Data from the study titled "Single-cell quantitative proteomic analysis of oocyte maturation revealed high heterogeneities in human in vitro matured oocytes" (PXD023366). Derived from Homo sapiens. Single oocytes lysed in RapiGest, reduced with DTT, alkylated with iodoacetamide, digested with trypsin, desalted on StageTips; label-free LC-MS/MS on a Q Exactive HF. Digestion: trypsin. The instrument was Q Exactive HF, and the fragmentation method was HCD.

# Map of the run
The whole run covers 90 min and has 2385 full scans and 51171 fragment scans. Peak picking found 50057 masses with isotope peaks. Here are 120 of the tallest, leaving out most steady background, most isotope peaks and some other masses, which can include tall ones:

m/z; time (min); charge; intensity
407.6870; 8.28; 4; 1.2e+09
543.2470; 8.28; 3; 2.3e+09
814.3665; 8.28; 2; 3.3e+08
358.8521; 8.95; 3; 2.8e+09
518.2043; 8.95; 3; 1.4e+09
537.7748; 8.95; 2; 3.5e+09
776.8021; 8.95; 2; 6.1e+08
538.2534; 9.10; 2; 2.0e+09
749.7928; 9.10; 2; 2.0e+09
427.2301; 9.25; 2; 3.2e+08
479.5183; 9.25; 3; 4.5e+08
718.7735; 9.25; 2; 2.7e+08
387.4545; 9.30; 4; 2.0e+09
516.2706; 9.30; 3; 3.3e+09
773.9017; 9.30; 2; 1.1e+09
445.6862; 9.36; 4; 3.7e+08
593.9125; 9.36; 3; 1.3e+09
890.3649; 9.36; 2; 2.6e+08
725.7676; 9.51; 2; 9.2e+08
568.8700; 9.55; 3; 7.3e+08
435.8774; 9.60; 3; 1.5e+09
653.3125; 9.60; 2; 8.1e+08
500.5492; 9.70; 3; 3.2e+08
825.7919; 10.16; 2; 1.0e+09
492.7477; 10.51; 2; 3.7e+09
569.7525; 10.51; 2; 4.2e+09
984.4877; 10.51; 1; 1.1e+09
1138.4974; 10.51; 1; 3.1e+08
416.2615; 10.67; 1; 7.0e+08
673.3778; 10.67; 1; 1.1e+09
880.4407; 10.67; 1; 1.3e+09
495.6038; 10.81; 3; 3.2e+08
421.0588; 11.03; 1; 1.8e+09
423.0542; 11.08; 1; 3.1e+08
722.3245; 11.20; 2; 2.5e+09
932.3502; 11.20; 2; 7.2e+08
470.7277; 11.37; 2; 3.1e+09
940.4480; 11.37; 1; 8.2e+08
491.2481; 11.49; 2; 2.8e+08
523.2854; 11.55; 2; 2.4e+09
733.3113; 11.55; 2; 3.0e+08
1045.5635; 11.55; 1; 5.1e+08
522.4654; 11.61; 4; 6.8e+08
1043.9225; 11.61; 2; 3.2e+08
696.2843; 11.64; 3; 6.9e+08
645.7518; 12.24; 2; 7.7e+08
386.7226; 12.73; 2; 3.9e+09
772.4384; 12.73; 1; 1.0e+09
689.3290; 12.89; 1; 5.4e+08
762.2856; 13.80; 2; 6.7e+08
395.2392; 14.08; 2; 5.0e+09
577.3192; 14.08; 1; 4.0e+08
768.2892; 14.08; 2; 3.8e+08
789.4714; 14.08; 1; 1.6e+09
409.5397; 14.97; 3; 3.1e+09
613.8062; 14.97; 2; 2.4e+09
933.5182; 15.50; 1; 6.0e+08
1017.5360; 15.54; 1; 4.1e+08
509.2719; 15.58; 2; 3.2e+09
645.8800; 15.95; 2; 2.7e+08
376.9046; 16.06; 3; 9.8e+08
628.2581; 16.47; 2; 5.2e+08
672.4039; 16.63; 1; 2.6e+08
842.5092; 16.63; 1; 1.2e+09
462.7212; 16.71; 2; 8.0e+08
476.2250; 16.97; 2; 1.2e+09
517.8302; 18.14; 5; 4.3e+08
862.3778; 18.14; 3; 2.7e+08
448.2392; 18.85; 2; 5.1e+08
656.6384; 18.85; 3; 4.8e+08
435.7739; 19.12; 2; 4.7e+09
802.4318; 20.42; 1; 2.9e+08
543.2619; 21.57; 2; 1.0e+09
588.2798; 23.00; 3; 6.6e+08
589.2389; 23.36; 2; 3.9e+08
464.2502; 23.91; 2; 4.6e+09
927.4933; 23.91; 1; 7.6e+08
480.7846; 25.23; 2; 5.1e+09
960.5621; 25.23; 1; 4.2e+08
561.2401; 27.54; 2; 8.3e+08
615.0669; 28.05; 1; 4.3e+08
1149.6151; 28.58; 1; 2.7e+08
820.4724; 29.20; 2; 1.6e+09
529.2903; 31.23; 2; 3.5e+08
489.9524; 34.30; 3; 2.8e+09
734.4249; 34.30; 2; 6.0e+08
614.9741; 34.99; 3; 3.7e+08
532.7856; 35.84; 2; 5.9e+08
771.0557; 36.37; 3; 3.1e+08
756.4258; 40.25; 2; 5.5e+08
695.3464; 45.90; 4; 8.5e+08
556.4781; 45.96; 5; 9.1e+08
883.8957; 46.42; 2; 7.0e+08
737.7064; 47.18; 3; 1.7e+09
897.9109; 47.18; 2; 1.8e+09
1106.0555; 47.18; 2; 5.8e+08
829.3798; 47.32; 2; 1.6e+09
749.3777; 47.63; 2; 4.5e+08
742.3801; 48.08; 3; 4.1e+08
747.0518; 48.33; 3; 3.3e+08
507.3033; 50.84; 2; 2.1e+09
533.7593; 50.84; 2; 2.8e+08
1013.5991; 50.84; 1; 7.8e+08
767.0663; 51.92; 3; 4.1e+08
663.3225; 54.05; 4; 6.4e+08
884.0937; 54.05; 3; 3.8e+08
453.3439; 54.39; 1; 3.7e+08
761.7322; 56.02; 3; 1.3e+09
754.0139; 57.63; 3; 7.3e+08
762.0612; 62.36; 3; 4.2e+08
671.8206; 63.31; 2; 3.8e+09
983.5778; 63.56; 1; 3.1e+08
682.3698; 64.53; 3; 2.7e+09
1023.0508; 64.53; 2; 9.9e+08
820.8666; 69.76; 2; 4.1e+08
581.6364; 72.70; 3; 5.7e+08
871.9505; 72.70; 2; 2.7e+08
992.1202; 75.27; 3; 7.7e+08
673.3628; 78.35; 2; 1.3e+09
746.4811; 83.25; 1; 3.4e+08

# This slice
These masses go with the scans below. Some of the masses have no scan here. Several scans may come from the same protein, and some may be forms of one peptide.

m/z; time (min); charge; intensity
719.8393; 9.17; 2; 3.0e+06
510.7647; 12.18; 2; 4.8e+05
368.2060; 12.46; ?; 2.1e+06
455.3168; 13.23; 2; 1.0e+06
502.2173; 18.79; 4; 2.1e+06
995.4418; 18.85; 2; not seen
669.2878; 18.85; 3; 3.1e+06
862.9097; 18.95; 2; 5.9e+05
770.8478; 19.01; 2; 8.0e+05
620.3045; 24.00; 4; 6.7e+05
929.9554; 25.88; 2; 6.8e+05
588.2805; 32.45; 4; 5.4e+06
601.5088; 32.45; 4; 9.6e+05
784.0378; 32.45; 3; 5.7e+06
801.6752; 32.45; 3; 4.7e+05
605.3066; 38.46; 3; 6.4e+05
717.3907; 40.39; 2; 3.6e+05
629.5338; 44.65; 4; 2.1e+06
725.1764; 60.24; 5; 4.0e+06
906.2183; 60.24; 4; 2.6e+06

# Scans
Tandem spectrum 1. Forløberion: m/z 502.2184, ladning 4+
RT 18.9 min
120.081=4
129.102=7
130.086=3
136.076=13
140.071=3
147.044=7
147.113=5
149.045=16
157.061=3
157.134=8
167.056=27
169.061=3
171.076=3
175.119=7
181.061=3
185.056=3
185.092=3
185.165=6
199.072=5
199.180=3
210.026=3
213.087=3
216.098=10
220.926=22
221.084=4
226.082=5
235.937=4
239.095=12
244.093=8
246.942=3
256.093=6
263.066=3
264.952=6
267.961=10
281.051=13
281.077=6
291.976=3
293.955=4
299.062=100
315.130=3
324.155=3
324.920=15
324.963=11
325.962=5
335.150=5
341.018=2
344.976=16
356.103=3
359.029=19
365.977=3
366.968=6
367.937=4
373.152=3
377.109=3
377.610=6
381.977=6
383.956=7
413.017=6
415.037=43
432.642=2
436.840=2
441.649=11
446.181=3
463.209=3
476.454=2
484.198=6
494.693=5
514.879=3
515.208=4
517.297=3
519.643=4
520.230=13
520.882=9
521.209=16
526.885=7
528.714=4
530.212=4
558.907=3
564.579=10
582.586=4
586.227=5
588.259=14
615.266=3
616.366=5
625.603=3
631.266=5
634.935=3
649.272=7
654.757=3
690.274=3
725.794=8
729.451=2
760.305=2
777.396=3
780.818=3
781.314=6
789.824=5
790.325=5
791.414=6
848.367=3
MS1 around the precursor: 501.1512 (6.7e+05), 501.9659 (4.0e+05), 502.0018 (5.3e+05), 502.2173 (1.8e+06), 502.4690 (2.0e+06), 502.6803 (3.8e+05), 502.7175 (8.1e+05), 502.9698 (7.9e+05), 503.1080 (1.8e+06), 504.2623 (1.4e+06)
Call: NEAIQAAHDAVAQEGQC[Carbamidomethyl]R with a calcium ion in place of two protons (+37.947 Da); the site is not settled [fairly confident]
Source protein: Ubiquitin carboxyl-terminal hydrolase isozyme L1 (UCHL1, P09936)
Fragment matches: 521.209 b10-H2O^2; 588.259 y16^3; 520.230 y4; 216.098 a2; 564.579 y15^3; 725.794 y13^2; 244.093 b2; 526.885 y14^3; 649.272 y5; 175.119 y1; 781.314 y14-NH3^2; 484.198 y13^3; 335.150 y2; 494.693 b9^2; 586.227 y10^2; 790.325 y14^2 13C; 226.082 b2-H2O; 789.824 y14^2; 631.266 y17^3; 530.212 b10^2; 690.274 y12^2; 463.209 y3; 654.757 y11^2; 315.130 b3; 615.266 b12^2; 780.818 y14-H2O^2; 848.367 y7; 446.181 y3-NH3; 760.305 y6-NH3; 436.840 y11^3

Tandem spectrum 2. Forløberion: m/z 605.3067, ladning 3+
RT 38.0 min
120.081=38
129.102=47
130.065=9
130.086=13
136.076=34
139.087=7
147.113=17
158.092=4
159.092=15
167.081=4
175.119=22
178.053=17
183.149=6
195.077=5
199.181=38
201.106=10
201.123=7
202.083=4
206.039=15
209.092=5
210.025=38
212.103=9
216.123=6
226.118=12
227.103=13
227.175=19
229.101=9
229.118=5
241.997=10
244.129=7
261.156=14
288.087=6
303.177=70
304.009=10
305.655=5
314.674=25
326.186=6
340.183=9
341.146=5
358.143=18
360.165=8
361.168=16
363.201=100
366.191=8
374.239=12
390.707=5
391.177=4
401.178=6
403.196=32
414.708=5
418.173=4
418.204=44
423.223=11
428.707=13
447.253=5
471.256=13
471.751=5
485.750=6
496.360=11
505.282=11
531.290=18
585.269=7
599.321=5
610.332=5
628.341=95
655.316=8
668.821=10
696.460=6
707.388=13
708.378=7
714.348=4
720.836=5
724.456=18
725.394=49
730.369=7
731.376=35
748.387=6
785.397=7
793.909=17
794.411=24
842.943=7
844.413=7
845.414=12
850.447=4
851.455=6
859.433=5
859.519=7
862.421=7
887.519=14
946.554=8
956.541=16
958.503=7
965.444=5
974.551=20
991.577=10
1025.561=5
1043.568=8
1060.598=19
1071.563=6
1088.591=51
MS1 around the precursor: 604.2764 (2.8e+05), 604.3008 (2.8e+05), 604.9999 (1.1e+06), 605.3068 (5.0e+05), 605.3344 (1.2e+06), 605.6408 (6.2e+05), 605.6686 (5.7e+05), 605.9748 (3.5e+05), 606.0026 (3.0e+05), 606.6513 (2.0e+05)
Call: MQLKPM[Oxidation]E[Dehydrated]INPEMLNK [doubtful] or M[Oxidation]QLKPME[Dehydrated]INPEMLNK [doubtful]
Too few site-determining ions to place the modification firmly.
Source protein: Ubiquitin carboxyl-terminal hydrolase isozyme L1 (UCHL1, P09936), if the peptide is right
Fragment matches (best match): 129.102 y1-H2O; 731.376 y6; 147.113 y1; 261.156 y2; 130.086 y1-NH3; 428.707 b7^2; 845.414 y7; 374.239 y3; 505.282 y4; 366.191 y6^2; 655.316 b11^2; 958.503 y8; 244.129 y2-NH3; 720.836 b12^2; 714.348 y6-NH3

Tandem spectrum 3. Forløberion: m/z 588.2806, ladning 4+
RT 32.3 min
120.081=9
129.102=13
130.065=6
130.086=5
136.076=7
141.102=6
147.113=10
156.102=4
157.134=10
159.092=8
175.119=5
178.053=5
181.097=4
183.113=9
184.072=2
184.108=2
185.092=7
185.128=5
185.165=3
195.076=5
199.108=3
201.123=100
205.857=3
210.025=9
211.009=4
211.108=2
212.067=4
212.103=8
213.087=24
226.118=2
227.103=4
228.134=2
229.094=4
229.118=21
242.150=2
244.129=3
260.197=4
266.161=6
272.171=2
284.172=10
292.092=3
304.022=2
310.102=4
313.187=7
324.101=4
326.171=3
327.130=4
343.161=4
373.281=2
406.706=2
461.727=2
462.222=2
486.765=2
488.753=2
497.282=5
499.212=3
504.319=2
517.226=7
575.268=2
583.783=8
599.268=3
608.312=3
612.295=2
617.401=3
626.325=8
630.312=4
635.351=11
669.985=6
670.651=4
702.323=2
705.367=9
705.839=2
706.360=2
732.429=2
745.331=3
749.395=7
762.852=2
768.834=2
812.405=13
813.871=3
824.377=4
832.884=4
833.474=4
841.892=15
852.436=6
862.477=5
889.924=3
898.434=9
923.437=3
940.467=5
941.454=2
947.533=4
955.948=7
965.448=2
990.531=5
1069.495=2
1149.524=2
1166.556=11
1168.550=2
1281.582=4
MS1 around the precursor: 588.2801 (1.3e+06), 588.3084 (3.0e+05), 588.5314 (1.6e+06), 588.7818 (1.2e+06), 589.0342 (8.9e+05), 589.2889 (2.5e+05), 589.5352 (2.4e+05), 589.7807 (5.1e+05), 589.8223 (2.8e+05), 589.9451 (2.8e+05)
Call: DLNPDIGTDKDPEQWENVHK [confident]
Source protein: L-lactate dehydrogenase A-like 6A (LDHAL6A, Q6ZMR3)
Fragment matches: 201.123 a2; 213.087 internal PD; 229.118 b2; 841.892 y14^2; 812.405 y6; 129.102 y1-H2O; 1166.556 y9; 284.172 y2; 147.113 y1; 898.434 y15^2; 159.092 imm W; 626.325 y5; 212.103 internal NP; 583.783 y9^2; 185.092 internal PD-CO; 955.948 y16^2; 669.985 y17^3; 266.161 y2-H2O; 497.282 y4; 130.086 y1-NH3; 940.467 y7; 832.884 y14-H2O^2; 327.130 internal NPD; 227.103 internal PE; 343.161 b3; 923.437 y7-NH3; 889.924 y15-NH3^2; 326.171 internal PDI; 608.312 y5-H2O; 599.268 internal PDIGTD; 199.108 internal PE-CO; 244.129 internal DK; 762.852 y12^2; 406.706 y6^2; 462.222 y7-NH3^2; 228.134 internal LN; 211.108 b2-H2O; 1149.524 y9-NH3; 461.727 y7-H2O^2; 575.268 y9-NH3^2; 184.108 internal NP-CO

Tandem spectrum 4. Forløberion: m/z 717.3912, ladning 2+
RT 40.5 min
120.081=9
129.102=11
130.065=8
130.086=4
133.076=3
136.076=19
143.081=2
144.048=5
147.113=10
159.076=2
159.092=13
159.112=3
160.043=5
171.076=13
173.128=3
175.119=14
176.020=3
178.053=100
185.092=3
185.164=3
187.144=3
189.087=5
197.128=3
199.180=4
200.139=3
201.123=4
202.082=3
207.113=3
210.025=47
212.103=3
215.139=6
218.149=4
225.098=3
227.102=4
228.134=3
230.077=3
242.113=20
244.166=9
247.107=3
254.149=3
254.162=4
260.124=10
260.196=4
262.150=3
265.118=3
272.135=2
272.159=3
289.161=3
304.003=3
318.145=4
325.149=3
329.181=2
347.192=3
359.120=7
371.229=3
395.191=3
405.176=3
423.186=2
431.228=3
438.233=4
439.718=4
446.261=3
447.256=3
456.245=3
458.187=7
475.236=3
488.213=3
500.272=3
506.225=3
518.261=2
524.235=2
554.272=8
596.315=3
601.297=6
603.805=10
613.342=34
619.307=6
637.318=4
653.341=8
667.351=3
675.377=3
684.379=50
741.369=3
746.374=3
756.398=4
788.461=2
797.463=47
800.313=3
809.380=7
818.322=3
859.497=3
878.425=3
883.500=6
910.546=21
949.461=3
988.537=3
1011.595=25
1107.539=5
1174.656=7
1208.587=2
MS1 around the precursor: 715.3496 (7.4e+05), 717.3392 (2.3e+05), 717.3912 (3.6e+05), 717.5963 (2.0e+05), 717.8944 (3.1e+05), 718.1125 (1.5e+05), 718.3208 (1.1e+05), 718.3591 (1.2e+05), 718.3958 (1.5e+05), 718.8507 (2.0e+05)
Call: TSAYTLIAPNINR [confident]
Source protein: Epithelial-stromal interaction protein 1 (EPSTI1, Q96J88)
Fragment matches: 684.379 y6; 797.463 y7; 613.342 y5; 1011.595 y9; 910.546 y8; 242.113 b3-H2O; 136.076 imm Y; 175.119 y1; 171.076 b2-H2O; 260.124 b3; 1174.656 y10; 619.307 b6-H2O; 189.087 b2; 637.318 b6; 395.191 a4; 596.315 y5-NH3; 289.161 y2; 667.351 y6-NH3; 506.225 b5-H2O; 405.176 b4-H2O; 524.235 b5; 423.186 b4; 272.135 y2-NH3

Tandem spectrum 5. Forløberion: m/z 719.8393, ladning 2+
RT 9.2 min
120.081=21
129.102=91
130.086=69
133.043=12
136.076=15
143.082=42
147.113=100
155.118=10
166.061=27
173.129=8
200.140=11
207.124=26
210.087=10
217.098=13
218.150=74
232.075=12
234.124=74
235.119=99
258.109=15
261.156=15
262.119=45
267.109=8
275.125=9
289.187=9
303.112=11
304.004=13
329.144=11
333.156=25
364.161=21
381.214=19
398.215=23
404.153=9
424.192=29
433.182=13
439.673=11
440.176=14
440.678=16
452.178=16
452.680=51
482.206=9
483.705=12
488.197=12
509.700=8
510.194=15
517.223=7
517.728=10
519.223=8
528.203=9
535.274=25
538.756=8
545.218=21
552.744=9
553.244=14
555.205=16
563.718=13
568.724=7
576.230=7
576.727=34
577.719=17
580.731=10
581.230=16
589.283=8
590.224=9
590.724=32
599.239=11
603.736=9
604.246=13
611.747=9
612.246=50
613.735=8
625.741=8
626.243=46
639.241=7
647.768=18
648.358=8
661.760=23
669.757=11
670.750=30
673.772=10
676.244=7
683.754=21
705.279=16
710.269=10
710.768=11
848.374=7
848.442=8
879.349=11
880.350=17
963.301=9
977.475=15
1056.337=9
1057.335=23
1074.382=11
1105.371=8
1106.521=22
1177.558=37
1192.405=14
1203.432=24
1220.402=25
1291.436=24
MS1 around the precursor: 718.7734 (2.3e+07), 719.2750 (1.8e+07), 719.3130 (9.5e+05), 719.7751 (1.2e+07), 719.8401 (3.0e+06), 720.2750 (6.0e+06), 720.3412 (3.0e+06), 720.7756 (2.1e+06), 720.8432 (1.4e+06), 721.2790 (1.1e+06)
Call: NFAEEEAIHHNK [confident]
Source protein: L-lactate dehydrogenase A-like 6A (LDHAL6A, Q6ZMR3)
Fragment matches: 147.113 y1; 129.102 y1-H2O; 234.124 a2; 130.086 y1-NH3; 262.119 b2; 1177.558 y10; 333.156 b3; 535.274 y4; 398.215 y3; 1106.521 y9; 120.081 imm F; 977.475 y8; 261.156 y2; 648.358 y5; 848.442 y7; 589.283 y10^2

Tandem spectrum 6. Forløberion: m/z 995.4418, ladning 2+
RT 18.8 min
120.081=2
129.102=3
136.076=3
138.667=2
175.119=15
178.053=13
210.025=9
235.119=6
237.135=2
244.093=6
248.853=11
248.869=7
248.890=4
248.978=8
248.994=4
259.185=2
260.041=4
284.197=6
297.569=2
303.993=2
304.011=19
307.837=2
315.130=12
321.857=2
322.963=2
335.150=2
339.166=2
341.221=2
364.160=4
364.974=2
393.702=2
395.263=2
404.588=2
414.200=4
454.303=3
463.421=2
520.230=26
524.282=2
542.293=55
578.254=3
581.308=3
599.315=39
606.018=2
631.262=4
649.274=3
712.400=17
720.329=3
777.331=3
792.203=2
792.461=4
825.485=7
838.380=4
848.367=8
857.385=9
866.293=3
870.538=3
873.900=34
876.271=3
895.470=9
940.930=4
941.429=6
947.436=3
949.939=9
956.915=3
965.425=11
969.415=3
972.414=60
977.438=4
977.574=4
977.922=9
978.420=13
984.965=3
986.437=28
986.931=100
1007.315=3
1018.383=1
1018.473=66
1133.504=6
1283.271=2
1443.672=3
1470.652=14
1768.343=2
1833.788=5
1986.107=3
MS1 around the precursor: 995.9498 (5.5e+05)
Call: no peptide assigned

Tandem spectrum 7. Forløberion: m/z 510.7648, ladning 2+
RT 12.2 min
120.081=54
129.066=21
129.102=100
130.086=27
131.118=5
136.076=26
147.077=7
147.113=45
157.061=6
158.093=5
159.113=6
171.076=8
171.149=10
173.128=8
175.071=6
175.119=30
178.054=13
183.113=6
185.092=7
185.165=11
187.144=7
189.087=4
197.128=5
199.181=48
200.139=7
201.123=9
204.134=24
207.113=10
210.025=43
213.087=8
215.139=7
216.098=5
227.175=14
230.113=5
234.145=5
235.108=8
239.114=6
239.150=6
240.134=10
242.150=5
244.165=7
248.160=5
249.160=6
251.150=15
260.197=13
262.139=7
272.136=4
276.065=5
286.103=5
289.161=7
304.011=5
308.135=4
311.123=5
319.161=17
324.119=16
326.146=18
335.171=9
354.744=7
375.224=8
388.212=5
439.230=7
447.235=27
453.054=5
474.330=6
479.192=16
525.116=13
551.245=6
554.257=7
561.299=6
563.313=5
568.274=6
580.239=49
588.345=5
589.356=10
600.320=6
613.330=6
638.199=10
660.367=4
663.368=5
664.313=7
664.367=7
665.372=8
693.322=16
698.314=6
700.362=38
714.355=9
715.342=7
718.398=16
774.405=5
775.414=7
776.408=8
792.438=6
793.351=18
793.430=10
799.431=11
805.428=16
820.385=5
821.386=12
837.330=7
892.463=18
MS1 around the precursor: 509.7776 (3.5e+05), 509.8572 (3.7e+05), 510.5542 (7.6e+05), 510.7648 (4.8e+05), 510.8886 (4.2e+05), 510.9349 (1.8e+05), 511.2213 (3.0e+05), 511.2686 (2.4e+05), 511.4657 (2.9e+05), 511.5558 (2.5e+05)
Call: GASSEDTLLK [fairly confident]
Source protein: Ubiquitin carboxyl-terminal hydrolase isozyme L1 (UCHL1, P09936)
Fragment matches: 129.102 y1-H2O; 147.113 y1; 130.086 y1-NH3; 129.066 b2; 892.463 y8; 805.428 y7; 718.398 y6; 260.197 y2; 589.356 y5; 474.330 y4; 216.098 b3

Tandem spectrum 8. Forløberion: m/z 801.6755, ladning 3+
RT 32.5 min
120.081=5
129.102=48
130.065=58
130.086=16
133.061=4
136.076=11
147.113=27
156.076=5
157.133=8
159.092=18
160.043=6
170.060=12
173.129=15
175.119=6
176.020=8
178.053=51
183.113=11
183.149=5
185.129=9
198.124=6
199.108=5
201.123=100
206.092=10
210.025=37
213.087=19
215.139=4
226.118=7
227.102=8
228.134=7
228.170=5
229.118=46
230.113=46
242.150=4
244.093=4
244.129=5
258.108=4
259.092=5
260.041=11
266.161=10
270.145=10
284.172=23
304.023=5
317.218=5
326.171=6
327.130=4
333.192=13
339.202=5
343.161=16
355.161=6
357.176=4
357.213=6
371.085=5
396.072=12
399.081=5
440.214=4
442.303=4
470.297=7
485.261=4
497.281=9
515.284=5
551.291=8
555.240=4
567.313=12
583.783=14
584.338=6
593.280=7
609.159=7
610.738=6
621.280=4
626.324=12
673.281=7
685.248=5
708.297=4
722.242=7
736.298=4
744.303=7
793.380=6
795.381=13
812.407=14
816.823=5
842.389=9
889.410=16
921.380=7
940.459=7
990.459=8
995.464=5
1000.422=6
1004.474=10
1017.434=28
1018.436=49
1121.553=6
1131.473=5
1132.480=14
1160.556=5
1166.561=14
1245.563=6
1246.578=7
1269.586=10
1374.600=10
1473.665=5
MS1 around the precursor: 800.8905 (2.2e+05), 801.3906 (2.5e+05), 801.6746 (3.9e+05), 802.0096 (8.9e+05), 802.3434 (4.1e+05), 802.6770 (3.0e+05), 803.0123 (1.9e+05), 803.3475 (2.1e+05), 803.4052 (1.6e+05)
Relative to scan 3, this peptide measures about 52.91 Da heavier. Recurring here: that scan's y1, y2, y4, y5, y6, y7, y9 and y9^2.
Call: DLNPDIGTDKDPEQWENVHK with an iron(III) ion in place of three protons (+52.911 Da) (unlocalised) [fairly confident]
Source protein: L-lactate dehydrogenase A-like 6A (LDHAL6A, Q6ZMR3)
Fragment matches: 201.123 a2; 129.102 y1-H2O; 229.118 b2; 147.113 y1; 284.172 y2; 159.092 imm W; 343.161 b3; 130.086 y1-NH3; 583.783 y9^2; 812.407 y6; 1166.561 y9; 795.381 y6-NH3; 626.324 y5; 266.161 y2-H2O; 497.281 y4; 940.459 y7; 355.161 internal PEQ; 440.214 b4

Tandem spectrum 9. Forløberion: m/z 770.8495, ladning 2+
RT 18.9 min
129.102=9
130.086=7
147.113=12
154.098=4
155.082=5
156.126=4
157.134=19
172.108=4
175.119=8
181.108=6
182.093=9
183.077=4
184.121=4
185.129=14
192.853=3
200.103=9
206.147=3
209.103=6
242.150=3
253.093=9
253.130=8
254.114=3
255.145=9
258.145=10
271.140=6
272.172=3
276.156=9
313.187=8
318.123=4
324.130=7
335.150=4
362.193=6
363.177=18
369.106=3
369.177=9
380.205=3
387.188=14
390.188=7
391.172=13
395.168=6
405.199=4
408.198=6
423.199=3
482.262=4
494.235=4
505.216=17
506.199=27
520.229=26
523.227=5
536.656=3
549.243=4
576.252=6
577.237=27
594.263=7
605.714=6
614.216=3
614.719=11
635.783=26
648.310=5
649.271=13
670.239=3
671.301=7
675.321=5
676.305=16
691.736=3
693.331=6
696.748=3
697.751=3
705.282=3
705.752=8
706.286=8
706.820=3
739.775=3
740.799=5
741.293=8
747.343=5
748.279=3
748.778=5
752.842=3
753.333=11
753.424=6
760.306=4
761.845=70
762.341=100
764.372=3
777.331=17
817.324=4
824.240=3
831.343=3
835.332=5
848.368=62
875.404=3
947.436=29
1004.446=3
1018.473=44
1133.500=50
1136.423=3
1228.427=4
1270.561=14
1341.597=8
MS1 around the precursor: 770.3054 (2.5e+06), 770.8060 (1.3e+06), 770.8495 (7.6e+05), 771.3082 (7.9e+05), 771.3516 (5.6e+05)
Relative to scan 1, the neutral mass is about 465.16 Da lighter. Shared peaks include scan 1's y1, y2, y4, y5 and y7.
Call: QAAHDAVAQEGQC[Carbamidomethyl]R [confident]
Source protein: Ubiquitin carboxyl-terminal hydrolase isozyme L1 (UCHL1, P09936)
Fragment matches: 762.341 p-NH3^2; 761.845 p-H2O^2; 848.368 y7; 1133.500 y10; 1018.473 y9; 947.436 y8; 506.199 b5-NH3; 577.237 b6-NH3; 520.229 y4; 635.783 y11^2; 777.331 y6; 505.216 b5-H2O; 676.305 b7-NH3; 1270.561 y11; 649.271 y5; 391.172 b4-NH3; 253.093 internal HD; 200.103 b2; 182.093 b2-H2O; 175.119 y1; 253.130 b3-H2O; 1341.597 y12; 671.301 y12^2; 324.130 internal AHD; 594.263 b6; 390.188 b4-H2O; 693.331 b7; 209.103 internal AH; 271.140 b3; 408.198 b4; 576.252 b6-H2O; 181.108 internal AH-CO; 395.168 internal AAHD; 747.343 b8-NH3; 523.227 b5; 675.321 b7-H2O; 760.306 y6-NH3; 335.150 y2; 172.108 a2; 318.123 y2-NH3; 183.077 b2-NH3; 875.404 b9-NH3; 423.199 internal HDAV; 706.820 y13^2; 764.372 b8; 254.114 b3-NH3; 1004.446 b10-NH3; 242.150 internal AVA; 380.205 a4; 831.343 y7-NH3

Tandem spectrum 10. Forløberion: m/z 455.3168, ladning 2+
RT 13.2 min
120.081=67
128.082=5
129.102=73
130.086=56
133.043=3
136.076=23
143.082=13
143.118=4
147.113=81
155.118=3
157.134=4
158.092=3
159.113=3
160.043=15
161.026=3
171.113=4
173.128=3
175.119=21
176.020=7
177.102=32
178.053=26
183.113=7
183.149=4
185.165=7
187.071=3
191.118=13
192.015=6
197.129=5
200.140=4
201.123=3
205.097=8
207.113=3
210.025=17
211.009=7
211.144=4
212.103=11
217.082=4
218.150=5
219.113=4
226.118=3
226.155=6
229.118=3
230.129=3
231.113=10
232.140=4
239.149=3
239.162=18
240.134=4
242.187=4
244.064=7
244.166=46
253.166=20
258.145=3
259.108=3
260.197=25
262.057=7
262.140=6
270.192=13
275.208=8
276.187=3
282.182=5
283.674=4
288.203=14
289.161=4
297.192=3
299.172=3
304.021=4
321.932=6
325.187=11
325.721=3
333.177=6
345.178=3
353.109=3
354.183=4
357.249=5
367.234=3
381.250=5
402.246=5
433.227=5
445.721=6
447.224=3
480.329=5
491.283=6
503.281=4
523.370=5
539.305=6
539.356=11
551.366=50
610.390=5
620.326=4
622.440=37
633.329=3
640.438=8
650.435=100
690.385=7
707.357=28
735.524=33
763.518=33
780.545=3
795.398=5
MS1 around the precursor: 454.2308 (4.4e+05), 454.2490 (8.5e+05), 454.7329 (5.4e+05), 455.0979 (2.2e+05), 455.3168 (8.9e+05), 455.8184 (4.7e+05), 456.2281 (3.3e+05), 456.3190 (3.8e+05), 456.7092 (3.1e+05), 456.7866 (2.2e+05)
Call: LRPIAVIK [fairly confident]
Source protein: RNA-splicing ligase RtcB homolog (RTCB, Q9Y3I0)
Fragment matches: 650.435 b6; 147.113 y1; 129.102 y1-H2O; 130.086 y1-NH3; 551.366 b5; 622.440 a6; 763.518 b7; 735.524 a7; 260.197 y2; 253.166 b2-NH3; 270.192 b2; 640.438 y6; 480.329 b4; 523.370 a5; 282.182 internal PIA; 381.250 internal PIAV; 242.187 y2-H2O; 276.187 b5^2; 325.721 b6^2

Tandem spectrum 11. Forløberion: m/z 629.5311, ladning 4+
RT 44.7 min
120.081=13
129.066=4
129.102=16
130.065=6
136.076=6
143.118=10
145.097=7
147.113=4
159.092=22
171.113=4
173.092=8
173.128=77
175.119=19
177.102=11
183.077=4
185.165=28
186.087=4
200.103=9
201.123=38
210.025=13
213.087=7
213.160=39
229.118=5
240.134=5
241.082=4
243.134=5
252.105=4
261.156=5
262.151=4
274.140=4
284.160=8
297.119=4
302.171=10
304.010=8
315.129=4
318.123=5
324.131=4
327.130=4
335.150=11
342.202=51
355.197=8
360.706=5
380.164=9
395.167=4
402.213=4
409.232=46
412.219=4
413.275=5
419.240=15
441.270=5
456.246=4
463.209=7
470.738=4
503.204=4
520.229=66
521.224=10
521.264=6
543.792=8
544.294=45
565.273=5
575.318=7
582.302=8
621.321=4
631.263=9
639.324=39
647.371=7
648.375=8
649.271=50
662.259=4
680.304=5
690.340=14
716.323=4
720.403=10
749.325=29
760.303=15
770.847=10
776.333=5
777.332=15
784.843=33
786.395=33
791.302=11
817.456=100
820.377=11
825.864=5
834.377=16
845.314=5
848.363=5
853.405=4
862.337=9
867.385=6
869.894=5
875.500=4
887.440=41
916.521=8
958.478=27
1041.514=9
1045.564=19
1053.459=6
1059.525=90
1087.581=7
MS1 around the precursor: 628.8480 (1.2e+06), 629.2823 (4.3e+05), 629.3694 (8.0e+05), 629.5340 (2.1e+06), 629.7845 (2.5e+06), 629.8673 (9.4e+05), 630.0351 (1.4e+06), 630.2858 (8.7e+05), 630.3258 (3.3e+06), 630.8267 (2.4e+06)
Against scan 9, this peptide measures about 974.41 Da heavier. Shared peaks include scan 9's y1, y2, y4, y5, y6 and y7.
Call: C[Pyro-carbamidomethyl]FEKNEAIQAAHDAVAQEGQC[Carbamidomethyl]R [leaning]
Source protein: Ubiquitin carboxyl-terminal hydrolase isozyme L1 (UCHL1, P09936), if the peptide is right
Fragment matches: 520.229 y4; 649.271 y5; 784.843 b14^2; 749.325 b13^2; 175.119 y1; 834.377 b15^2; 777.332 y6; 760.303 y6-NH3; 120.081 imm F; 335.150 y2; 791.302 b6; 770.847 y14^2; 862.337 b7; 380.164 y6-H2O^2; 631.263 y5-H2O; 463.209 y3; 848.363 y7; 845.314 b7-NH3; 318.123 y2-NH3; 776.333 b14-NH3^2; 825.864 b15-NH3^2; 869.894 b16^2; 324.131 internal AHD; 297.119 internal NEA-H2O; 503.204 y4-NH3; 662.259 b5; 395.167 internal AAHD; 315.129 internal NEA; 252.105 y4-NH3^2

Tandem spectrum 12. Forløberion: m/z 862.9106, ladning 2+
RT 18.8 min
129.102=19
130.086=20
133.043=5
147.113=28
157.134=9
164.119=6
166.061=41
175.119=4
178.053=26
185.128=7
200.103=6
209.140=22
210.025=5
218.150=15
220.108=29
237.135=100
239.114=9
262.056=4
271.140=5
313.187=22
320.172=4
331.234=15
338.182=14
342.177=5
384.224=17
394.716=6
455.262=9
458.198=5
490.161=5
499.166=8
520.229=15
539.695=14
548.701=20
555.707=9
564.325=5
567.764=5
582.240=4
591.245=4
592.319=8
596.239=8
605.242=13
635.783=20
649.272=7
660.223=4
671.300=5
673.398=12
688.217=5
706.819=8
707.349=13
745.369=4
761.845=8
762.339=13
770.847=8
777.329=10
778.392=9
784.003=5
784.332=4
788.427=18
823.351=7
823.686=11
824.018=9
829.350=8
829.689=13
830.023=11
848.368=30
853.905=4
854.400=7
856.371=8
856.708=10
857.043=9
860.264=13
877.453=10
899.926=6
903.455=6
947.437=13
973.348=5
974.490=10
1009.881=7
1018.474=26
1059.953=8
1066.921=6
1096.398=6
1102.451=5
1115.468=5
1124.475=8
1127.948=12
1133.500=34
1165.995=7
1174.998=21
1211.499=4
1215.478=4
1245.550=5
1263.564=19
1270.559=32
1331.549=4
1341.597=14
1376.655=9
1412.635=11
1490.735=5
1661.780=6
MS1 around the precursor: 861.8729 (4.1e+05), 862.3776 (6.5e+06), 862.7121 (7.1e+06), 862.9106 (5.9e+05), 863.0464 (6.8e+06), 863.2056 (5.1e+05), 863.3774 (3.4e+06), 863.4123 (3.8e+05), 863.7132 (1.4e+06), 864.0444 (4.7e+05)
Against scan 9, this peptide measures about 184.12 Da heavier. Recurring here: that scan's y8, y9, y10, y11, y11^2, y12, y12^2 and y13^2. Moved by the same mass: scan 9's b2 to 384.224 (b4 here), b3 to 455.262 (b5 here), b4 to 592.319 (b6 here), b5 to 707.349 (b7 here), b7 to 877.453 (b9 here).
Call: AIQAAHDAVAQEGQC[Carbamidomethyl]R [confident]
Source protein: Ubiquitin carboxyl-terminal hydrolase isozyme L1 (UCHL1, P09936)
Fragment matches: 1133.500 y10; 1270.559 y11; 848.368 y7; 1018.474 y9; 313.187 b3; 635.783 y11^2; 384.224 b4; 520.229 y4; 1341.597 y12; 707.349 b7; 947.437 y8; 762.339 y14-NH3^2; 1412.635 y13; 877.453 b9; 777.329 y6; 157.134 a2; 455.262 b5; 592.319 b6; 761.845 y14-H2O^2; 770.847 y14^2; 706.819 y13^2; 185.128 b2; 649.272 y5; 854.400 p-NH3^2; 271.140 internal QAA; 564.325 a6; 671.300 y12^2; 133.043 imm C(cam); 175.119 y1; 853.905 p-H2O^2

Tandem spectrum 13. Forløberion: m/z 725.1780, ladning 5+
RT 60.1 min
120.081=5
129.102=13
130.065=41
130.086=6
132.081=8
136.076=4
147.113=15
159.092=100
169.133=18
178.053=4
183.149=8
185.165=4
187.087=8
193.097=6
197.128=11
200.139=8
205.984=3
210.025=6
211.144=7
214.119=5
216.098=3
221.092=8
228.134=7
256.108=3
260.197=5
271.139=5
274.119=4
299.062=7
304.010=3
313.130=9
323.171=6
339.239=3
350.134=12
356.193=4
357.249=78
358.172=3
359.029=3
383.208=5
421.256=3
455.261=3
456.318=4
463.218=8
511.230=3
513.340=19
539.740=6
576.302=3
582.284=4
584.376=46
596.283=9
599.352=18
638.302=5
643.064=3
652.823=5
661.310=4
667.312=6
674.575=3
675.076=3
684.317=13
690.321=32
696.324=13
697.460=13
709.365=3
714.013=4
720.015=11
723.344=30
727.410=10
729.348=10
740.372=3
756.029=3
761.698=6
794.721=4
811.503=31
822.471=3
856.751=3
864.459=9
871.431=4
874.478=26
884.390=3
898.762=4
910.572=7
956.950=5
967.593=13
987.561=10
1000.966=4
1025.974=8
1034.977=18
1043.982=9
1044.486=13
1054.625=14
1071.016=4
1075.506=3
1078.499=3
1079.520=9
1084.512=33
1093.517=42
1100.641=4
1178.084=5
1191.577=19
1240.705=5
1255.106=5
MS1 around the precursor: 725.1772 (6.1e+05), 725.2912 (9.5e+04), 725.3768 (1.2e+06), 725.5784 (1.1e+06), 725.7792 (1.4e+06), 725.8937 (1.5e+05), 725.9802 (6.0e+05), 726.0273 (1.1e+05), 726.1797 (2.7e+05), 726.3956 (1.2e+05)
Call: LGIHSESC[Carbamidomethyl]HGLILGEHGDSSVPVWSGVNIAGVPLK [confident]
Source protein: L-lactate dehydrogenase A-like 6A (LDHAL6A, Q6ZMR3)
Fragment matches: 159.092 imm W; 357.249 y3; 584.376 y6; 1093.517 b21^2; 1084.512 b21-H2O^2; 811.503 y8; 513.340 y5; 169.133 internal VP-CO; 1034.977 b20-H2O^2; 147.113 y1; 1054.625 y11; 967.593 y10; 696.324 b20^3; 129.102 y1-H2O; 697.460 y7; 1044.486 b20^2 13C; 197.128 internal VP; 729.348 b21^3; 1043.982 b20^2; 596.283 b11^2; 200.139 internal NI-CO; 183.149 internal PL-CO; 228.134 internal NI; 910.572 y9; 211.144 internal PL; 761.698 b22^3; 667.312 b19^3; 130.086 y1-NH3; 539.740 b10^2; 260.197 y2; 652.823 b12^2; 638.302 b18^3; 214.119 internal VN; 383.208 internal PVW; 956.950 b18^2; 1240.705 y12; 271.139 internal GVN; 356.193 internal NIAG; 456.318 y4; 274.119 internal WS; 794.721 b23^3; 358.172 internal SGVN; 421.256 b4; 511.230 b9^2; 884.390 b8; 339.239 y3-H2O; 256.108 internal WS-H2O; 856.751 b24^3; 709.365 b13^2
Probable second peptide in the scan: GYELLFQPEVVR, 2+, precursor 725.39. Ions: 221.092 b2; 350.134 b3; 463.218 b4; 576.302 b5; 599.352 y5; 727.410 y6; 874.478 y7; 987.561 y8; 1100.641 y9

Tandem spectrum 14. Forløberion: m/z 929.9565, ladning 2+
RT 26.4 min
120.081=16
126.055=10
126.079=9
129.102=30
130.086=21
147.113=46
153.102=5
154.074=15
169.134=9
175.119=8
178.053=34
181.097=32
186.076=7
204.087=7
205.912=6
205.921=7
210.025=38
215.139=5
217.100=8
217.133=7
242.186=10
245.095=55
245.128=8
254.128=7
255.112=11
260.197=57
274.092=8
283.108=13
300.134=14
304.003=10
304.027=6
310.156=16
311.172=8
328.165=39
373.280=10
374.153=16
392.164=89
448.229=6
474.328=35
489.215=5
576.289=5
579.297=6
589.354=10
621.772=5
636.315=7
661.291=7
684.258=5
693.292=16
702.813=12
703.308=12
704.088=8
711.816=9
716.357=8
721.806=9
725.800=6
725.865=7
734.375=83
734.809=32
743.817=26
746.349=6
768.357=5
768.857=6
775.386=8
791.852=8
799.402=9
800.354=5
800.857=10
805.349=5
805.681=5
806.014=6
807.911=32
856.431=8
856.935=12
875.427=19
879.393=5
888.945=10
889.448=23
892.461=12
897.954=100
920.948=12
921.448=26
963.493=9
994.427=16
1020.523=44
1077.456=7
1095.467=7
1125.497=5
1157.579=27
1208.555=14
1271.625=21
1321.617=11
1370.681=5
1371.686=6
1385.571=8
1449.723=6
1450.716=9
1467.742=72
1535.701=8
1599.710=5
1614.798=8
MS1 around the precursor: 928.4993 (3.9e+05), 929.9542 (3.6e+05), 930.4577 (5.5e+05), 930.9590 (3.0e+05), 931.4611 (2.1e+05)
Compared with scan 7, this peptide measures about 838.38 Da heavier. Recurring here: that scan's y1, y2, y4, y5 and y8.
Call: M[Oxidation]PFPVNHGASSEDTLLK [confident]
Source protein: Ubiquitin carboxyl-terminal hydrolase isozyme L1 (UCHL1, P09936)
Fragment matches: 897.954 p-CH4SO^2; 392.164 b3; 734.375 y14^2; 1467.742 y14; 260.197 y2; 245.095 b2; 147.113 y1; 1020.523 y10; 328.165 b3-CH4SO; 474.328 y4; 181.097 b2-CH4SO; 734.809 b14-H2O^2; 807.911 y15^2; 129.102 y1-H2O; 1157.579 y11; 921.448 p-NH3^2; 743.817 b14^2; 1271.625 y12; 130.086 y1-NH3; 875.427 y8-NH3; 693.292 b13^2; 120.081 imm F; 374.153 b3-H2O; 892.461 y8; 920.948 p-H2O^2; 856.935 y16^2 13C; 589.354 y5; 242.186 y2-H2O; 373.280 y3; 963.493 y9; 1450.716 y14-NH3; 799.402 y15-NH3^2; 775.386 b7-CH4SO; 1385.571 b13; 1614.798 y15; 791.852 b15-NH3^2; 311.172 internal PVN; 245.128 internal PF; 856.431 y16^2; 217.100 a2; 217.133 internal PF-CO; 725.865 y14-NH3^2; 636.315 y12^2; 1449.723 y14-H2O; 1371.686 y13 13C; 579.297 y11^2; 448.229 internal PVNH; 215.139 internal TL; 1370.681 y13; 576.289 internal PVNHGA; 1599.710 b15; 800.354 b15^2; 489.215 b4

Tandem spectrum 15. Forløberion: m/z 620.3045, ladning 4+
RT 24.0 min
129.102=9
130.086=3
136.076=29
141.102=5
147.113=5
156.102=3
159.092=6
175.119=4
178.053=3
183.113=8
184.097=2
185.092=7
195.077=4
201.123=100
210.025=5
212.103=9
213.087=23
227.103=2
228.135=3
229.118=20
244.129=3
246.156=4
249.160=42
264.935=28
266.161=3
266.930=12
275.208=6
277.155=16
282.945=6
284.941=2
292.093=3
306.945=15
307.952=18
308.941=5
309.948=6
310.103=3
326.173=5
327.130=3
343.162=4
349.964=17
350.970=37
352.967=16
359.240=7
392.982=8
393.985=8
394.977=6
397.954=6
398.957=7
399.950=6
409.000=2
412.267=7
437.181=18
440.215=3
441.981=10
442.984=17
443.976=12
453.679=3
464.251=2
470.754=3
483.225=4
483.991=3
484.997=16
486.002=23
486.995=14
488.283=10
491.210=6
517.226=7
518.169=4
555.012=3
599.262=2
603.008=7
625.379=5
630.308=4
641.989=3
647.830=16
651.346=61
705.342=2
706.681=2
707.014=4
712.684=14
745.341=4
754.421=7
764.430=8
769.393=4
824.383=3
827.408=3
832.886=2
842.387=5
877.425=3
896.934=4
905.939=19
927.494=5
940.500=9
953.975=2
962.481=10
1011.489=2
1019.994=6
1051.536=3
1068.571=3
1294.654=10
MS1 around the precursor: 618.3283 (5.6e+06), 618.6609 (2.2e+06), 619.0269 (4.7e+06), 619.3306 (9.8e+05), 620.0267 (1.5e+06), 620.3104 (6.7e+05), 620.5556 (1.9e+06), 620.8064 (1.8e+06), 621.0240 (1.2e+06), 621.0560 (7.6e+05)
Relative to scan 3, this peptide measures about 128.10 Da heavier. Recurring here: scan 3's b2, b3 and y1. Shifted by that mass, divided by the ion's charge: that scan's y2 to 412.267 (y3 here), y4 to 625.379 (y5 here), y5 to 754.421 (y6 here), y6 to 940.500 (y7 here), y6^2 to 470.754 (y7^2 here).
Call: DLNPDIGTDKDPEQWENVHKK [confident]
Source protein: L-lactate dehydrogenase A-like 6A (LDHAL6A, Q6ZMR3)
Fragment matches: 201.123 a2; 229.118 b2; 905.939 y15^2; 647.830 y10^2; 712.684 y18^3; 962.481 y16^2; 1294.654 y10; 129.102 y1-H2O; 940.500 y7; 754.421 y6; 412.267 y3; 275.208 y2; 159.092 imm W; 1019.994 y17^2; 326.173 internal PDI; 625.379 y5; 147.113 y1; 896.934 y15-H2O^2; 769.393 y12^2; 343.162 b3; 641.989 y16^3; 440.215 b4; 327.130 internal NPD; 130.086 y1-NH3; 877.425 y14^2; 470.754 y7^2; 1051.536 y8-NH3; 705.342 y11^2; 953.975 y16-NH3^2; 1011.489 y17-NH3^2

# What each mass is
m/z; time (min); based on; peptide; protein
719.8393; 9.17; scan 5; NFAEEEAIHHNK; LDHAL6A
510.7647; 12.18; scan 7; GASSEDTLLK; UCHL1
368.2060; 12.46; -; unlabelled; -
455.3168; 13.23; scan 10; LRPIAVIK; RTCB
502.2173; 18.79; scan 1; NEAIQAAHDAVAQEGQC[Carbamidomethyl]R, carrying a calcium ion in place of two protons (+37.947 Da) at an undetermined site; UCHL1
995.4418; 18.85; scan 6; unlabelled; -
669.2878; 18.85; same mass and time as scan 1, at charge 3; NEAIQAAHDAVAQEGQC[Carbamidomethyl]R + a calcium ion in place of two protons (+37.947 Da) (site open); UCHL1
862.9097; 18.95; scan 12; AIQAAHDAVAQEGQC[Carbamidomethyl]R; UCHL1
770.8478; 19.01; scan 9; QAAHDAVAQEGQC[Carbamidomethyl]R; UCHL1
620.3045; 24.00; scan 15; DLNPDIGTDKDPEQWENVHKK; LDHAL6A
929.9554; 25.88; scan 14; M[Oxidation]PFPVNHGASSEDTLLK; UCHL1
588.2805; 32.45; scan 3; DLNPDIGTDKDPEQWENVHK; LDHAL6A
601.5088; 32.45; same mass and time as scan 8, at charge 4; DLNPDIGTDKDPEQWENVHK plus an iron(III) ion in place of three protons (+52.911 Da), site not determined; LDHAL6A
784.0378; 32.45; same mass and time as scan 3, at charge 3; DLNPDIGTDKDPEQWENVHK; LDHAL6A
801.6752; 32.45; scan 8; DLNPDIGTDKDPEQWENVHK and an iron(III) ion in place of three protons (+52.911 Da), position not fixed by the fragments; LDHAL6A
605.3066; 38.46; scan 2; MQLKPM[Oxidation]E[Dehydrated]INPEMLNK (only a guess); UCHL1, if the peptide is right
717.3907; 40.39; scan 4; TSAYTLIAPNINR; EPSTI1
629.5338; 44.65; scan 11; C[Pyro-carbamidomethyl]FEKNEAIQAAHDAVAQEGQC[Carbamidomethyl]R (uncertain); UCHL1, if the peptide is right
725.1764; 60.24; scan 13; LGIHSESC[Carbamidomethyl]HGLILGEHGDSSVPVWSGVNIAGVPLK; LDHAL6A
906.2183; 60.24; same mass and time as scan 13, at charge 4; LGIHSESC[Carbamidomethyl]HGLILGEHGDSSVPVWSGVNIAGVPLK; LDHAL6A

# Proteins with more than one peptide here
- Scans 1, 7, 9, 12 and 14: 5 peptides of Ubiquitin carboxyl-terminal hydrolase isozyme L1 (UCHL1, P09936). These scans cover residues 136-153 and 179-195 of its 223 residues. Scans 2 and 11 may belong here too.
- Scans 3, 5, 8, 13 and 15: 4 peptides of L-lactate dehydrogenase A-like 6A (LDHAL6A, Q6ZMR3). These scans cover residues 11-22 and 178-233 of its 332 residues.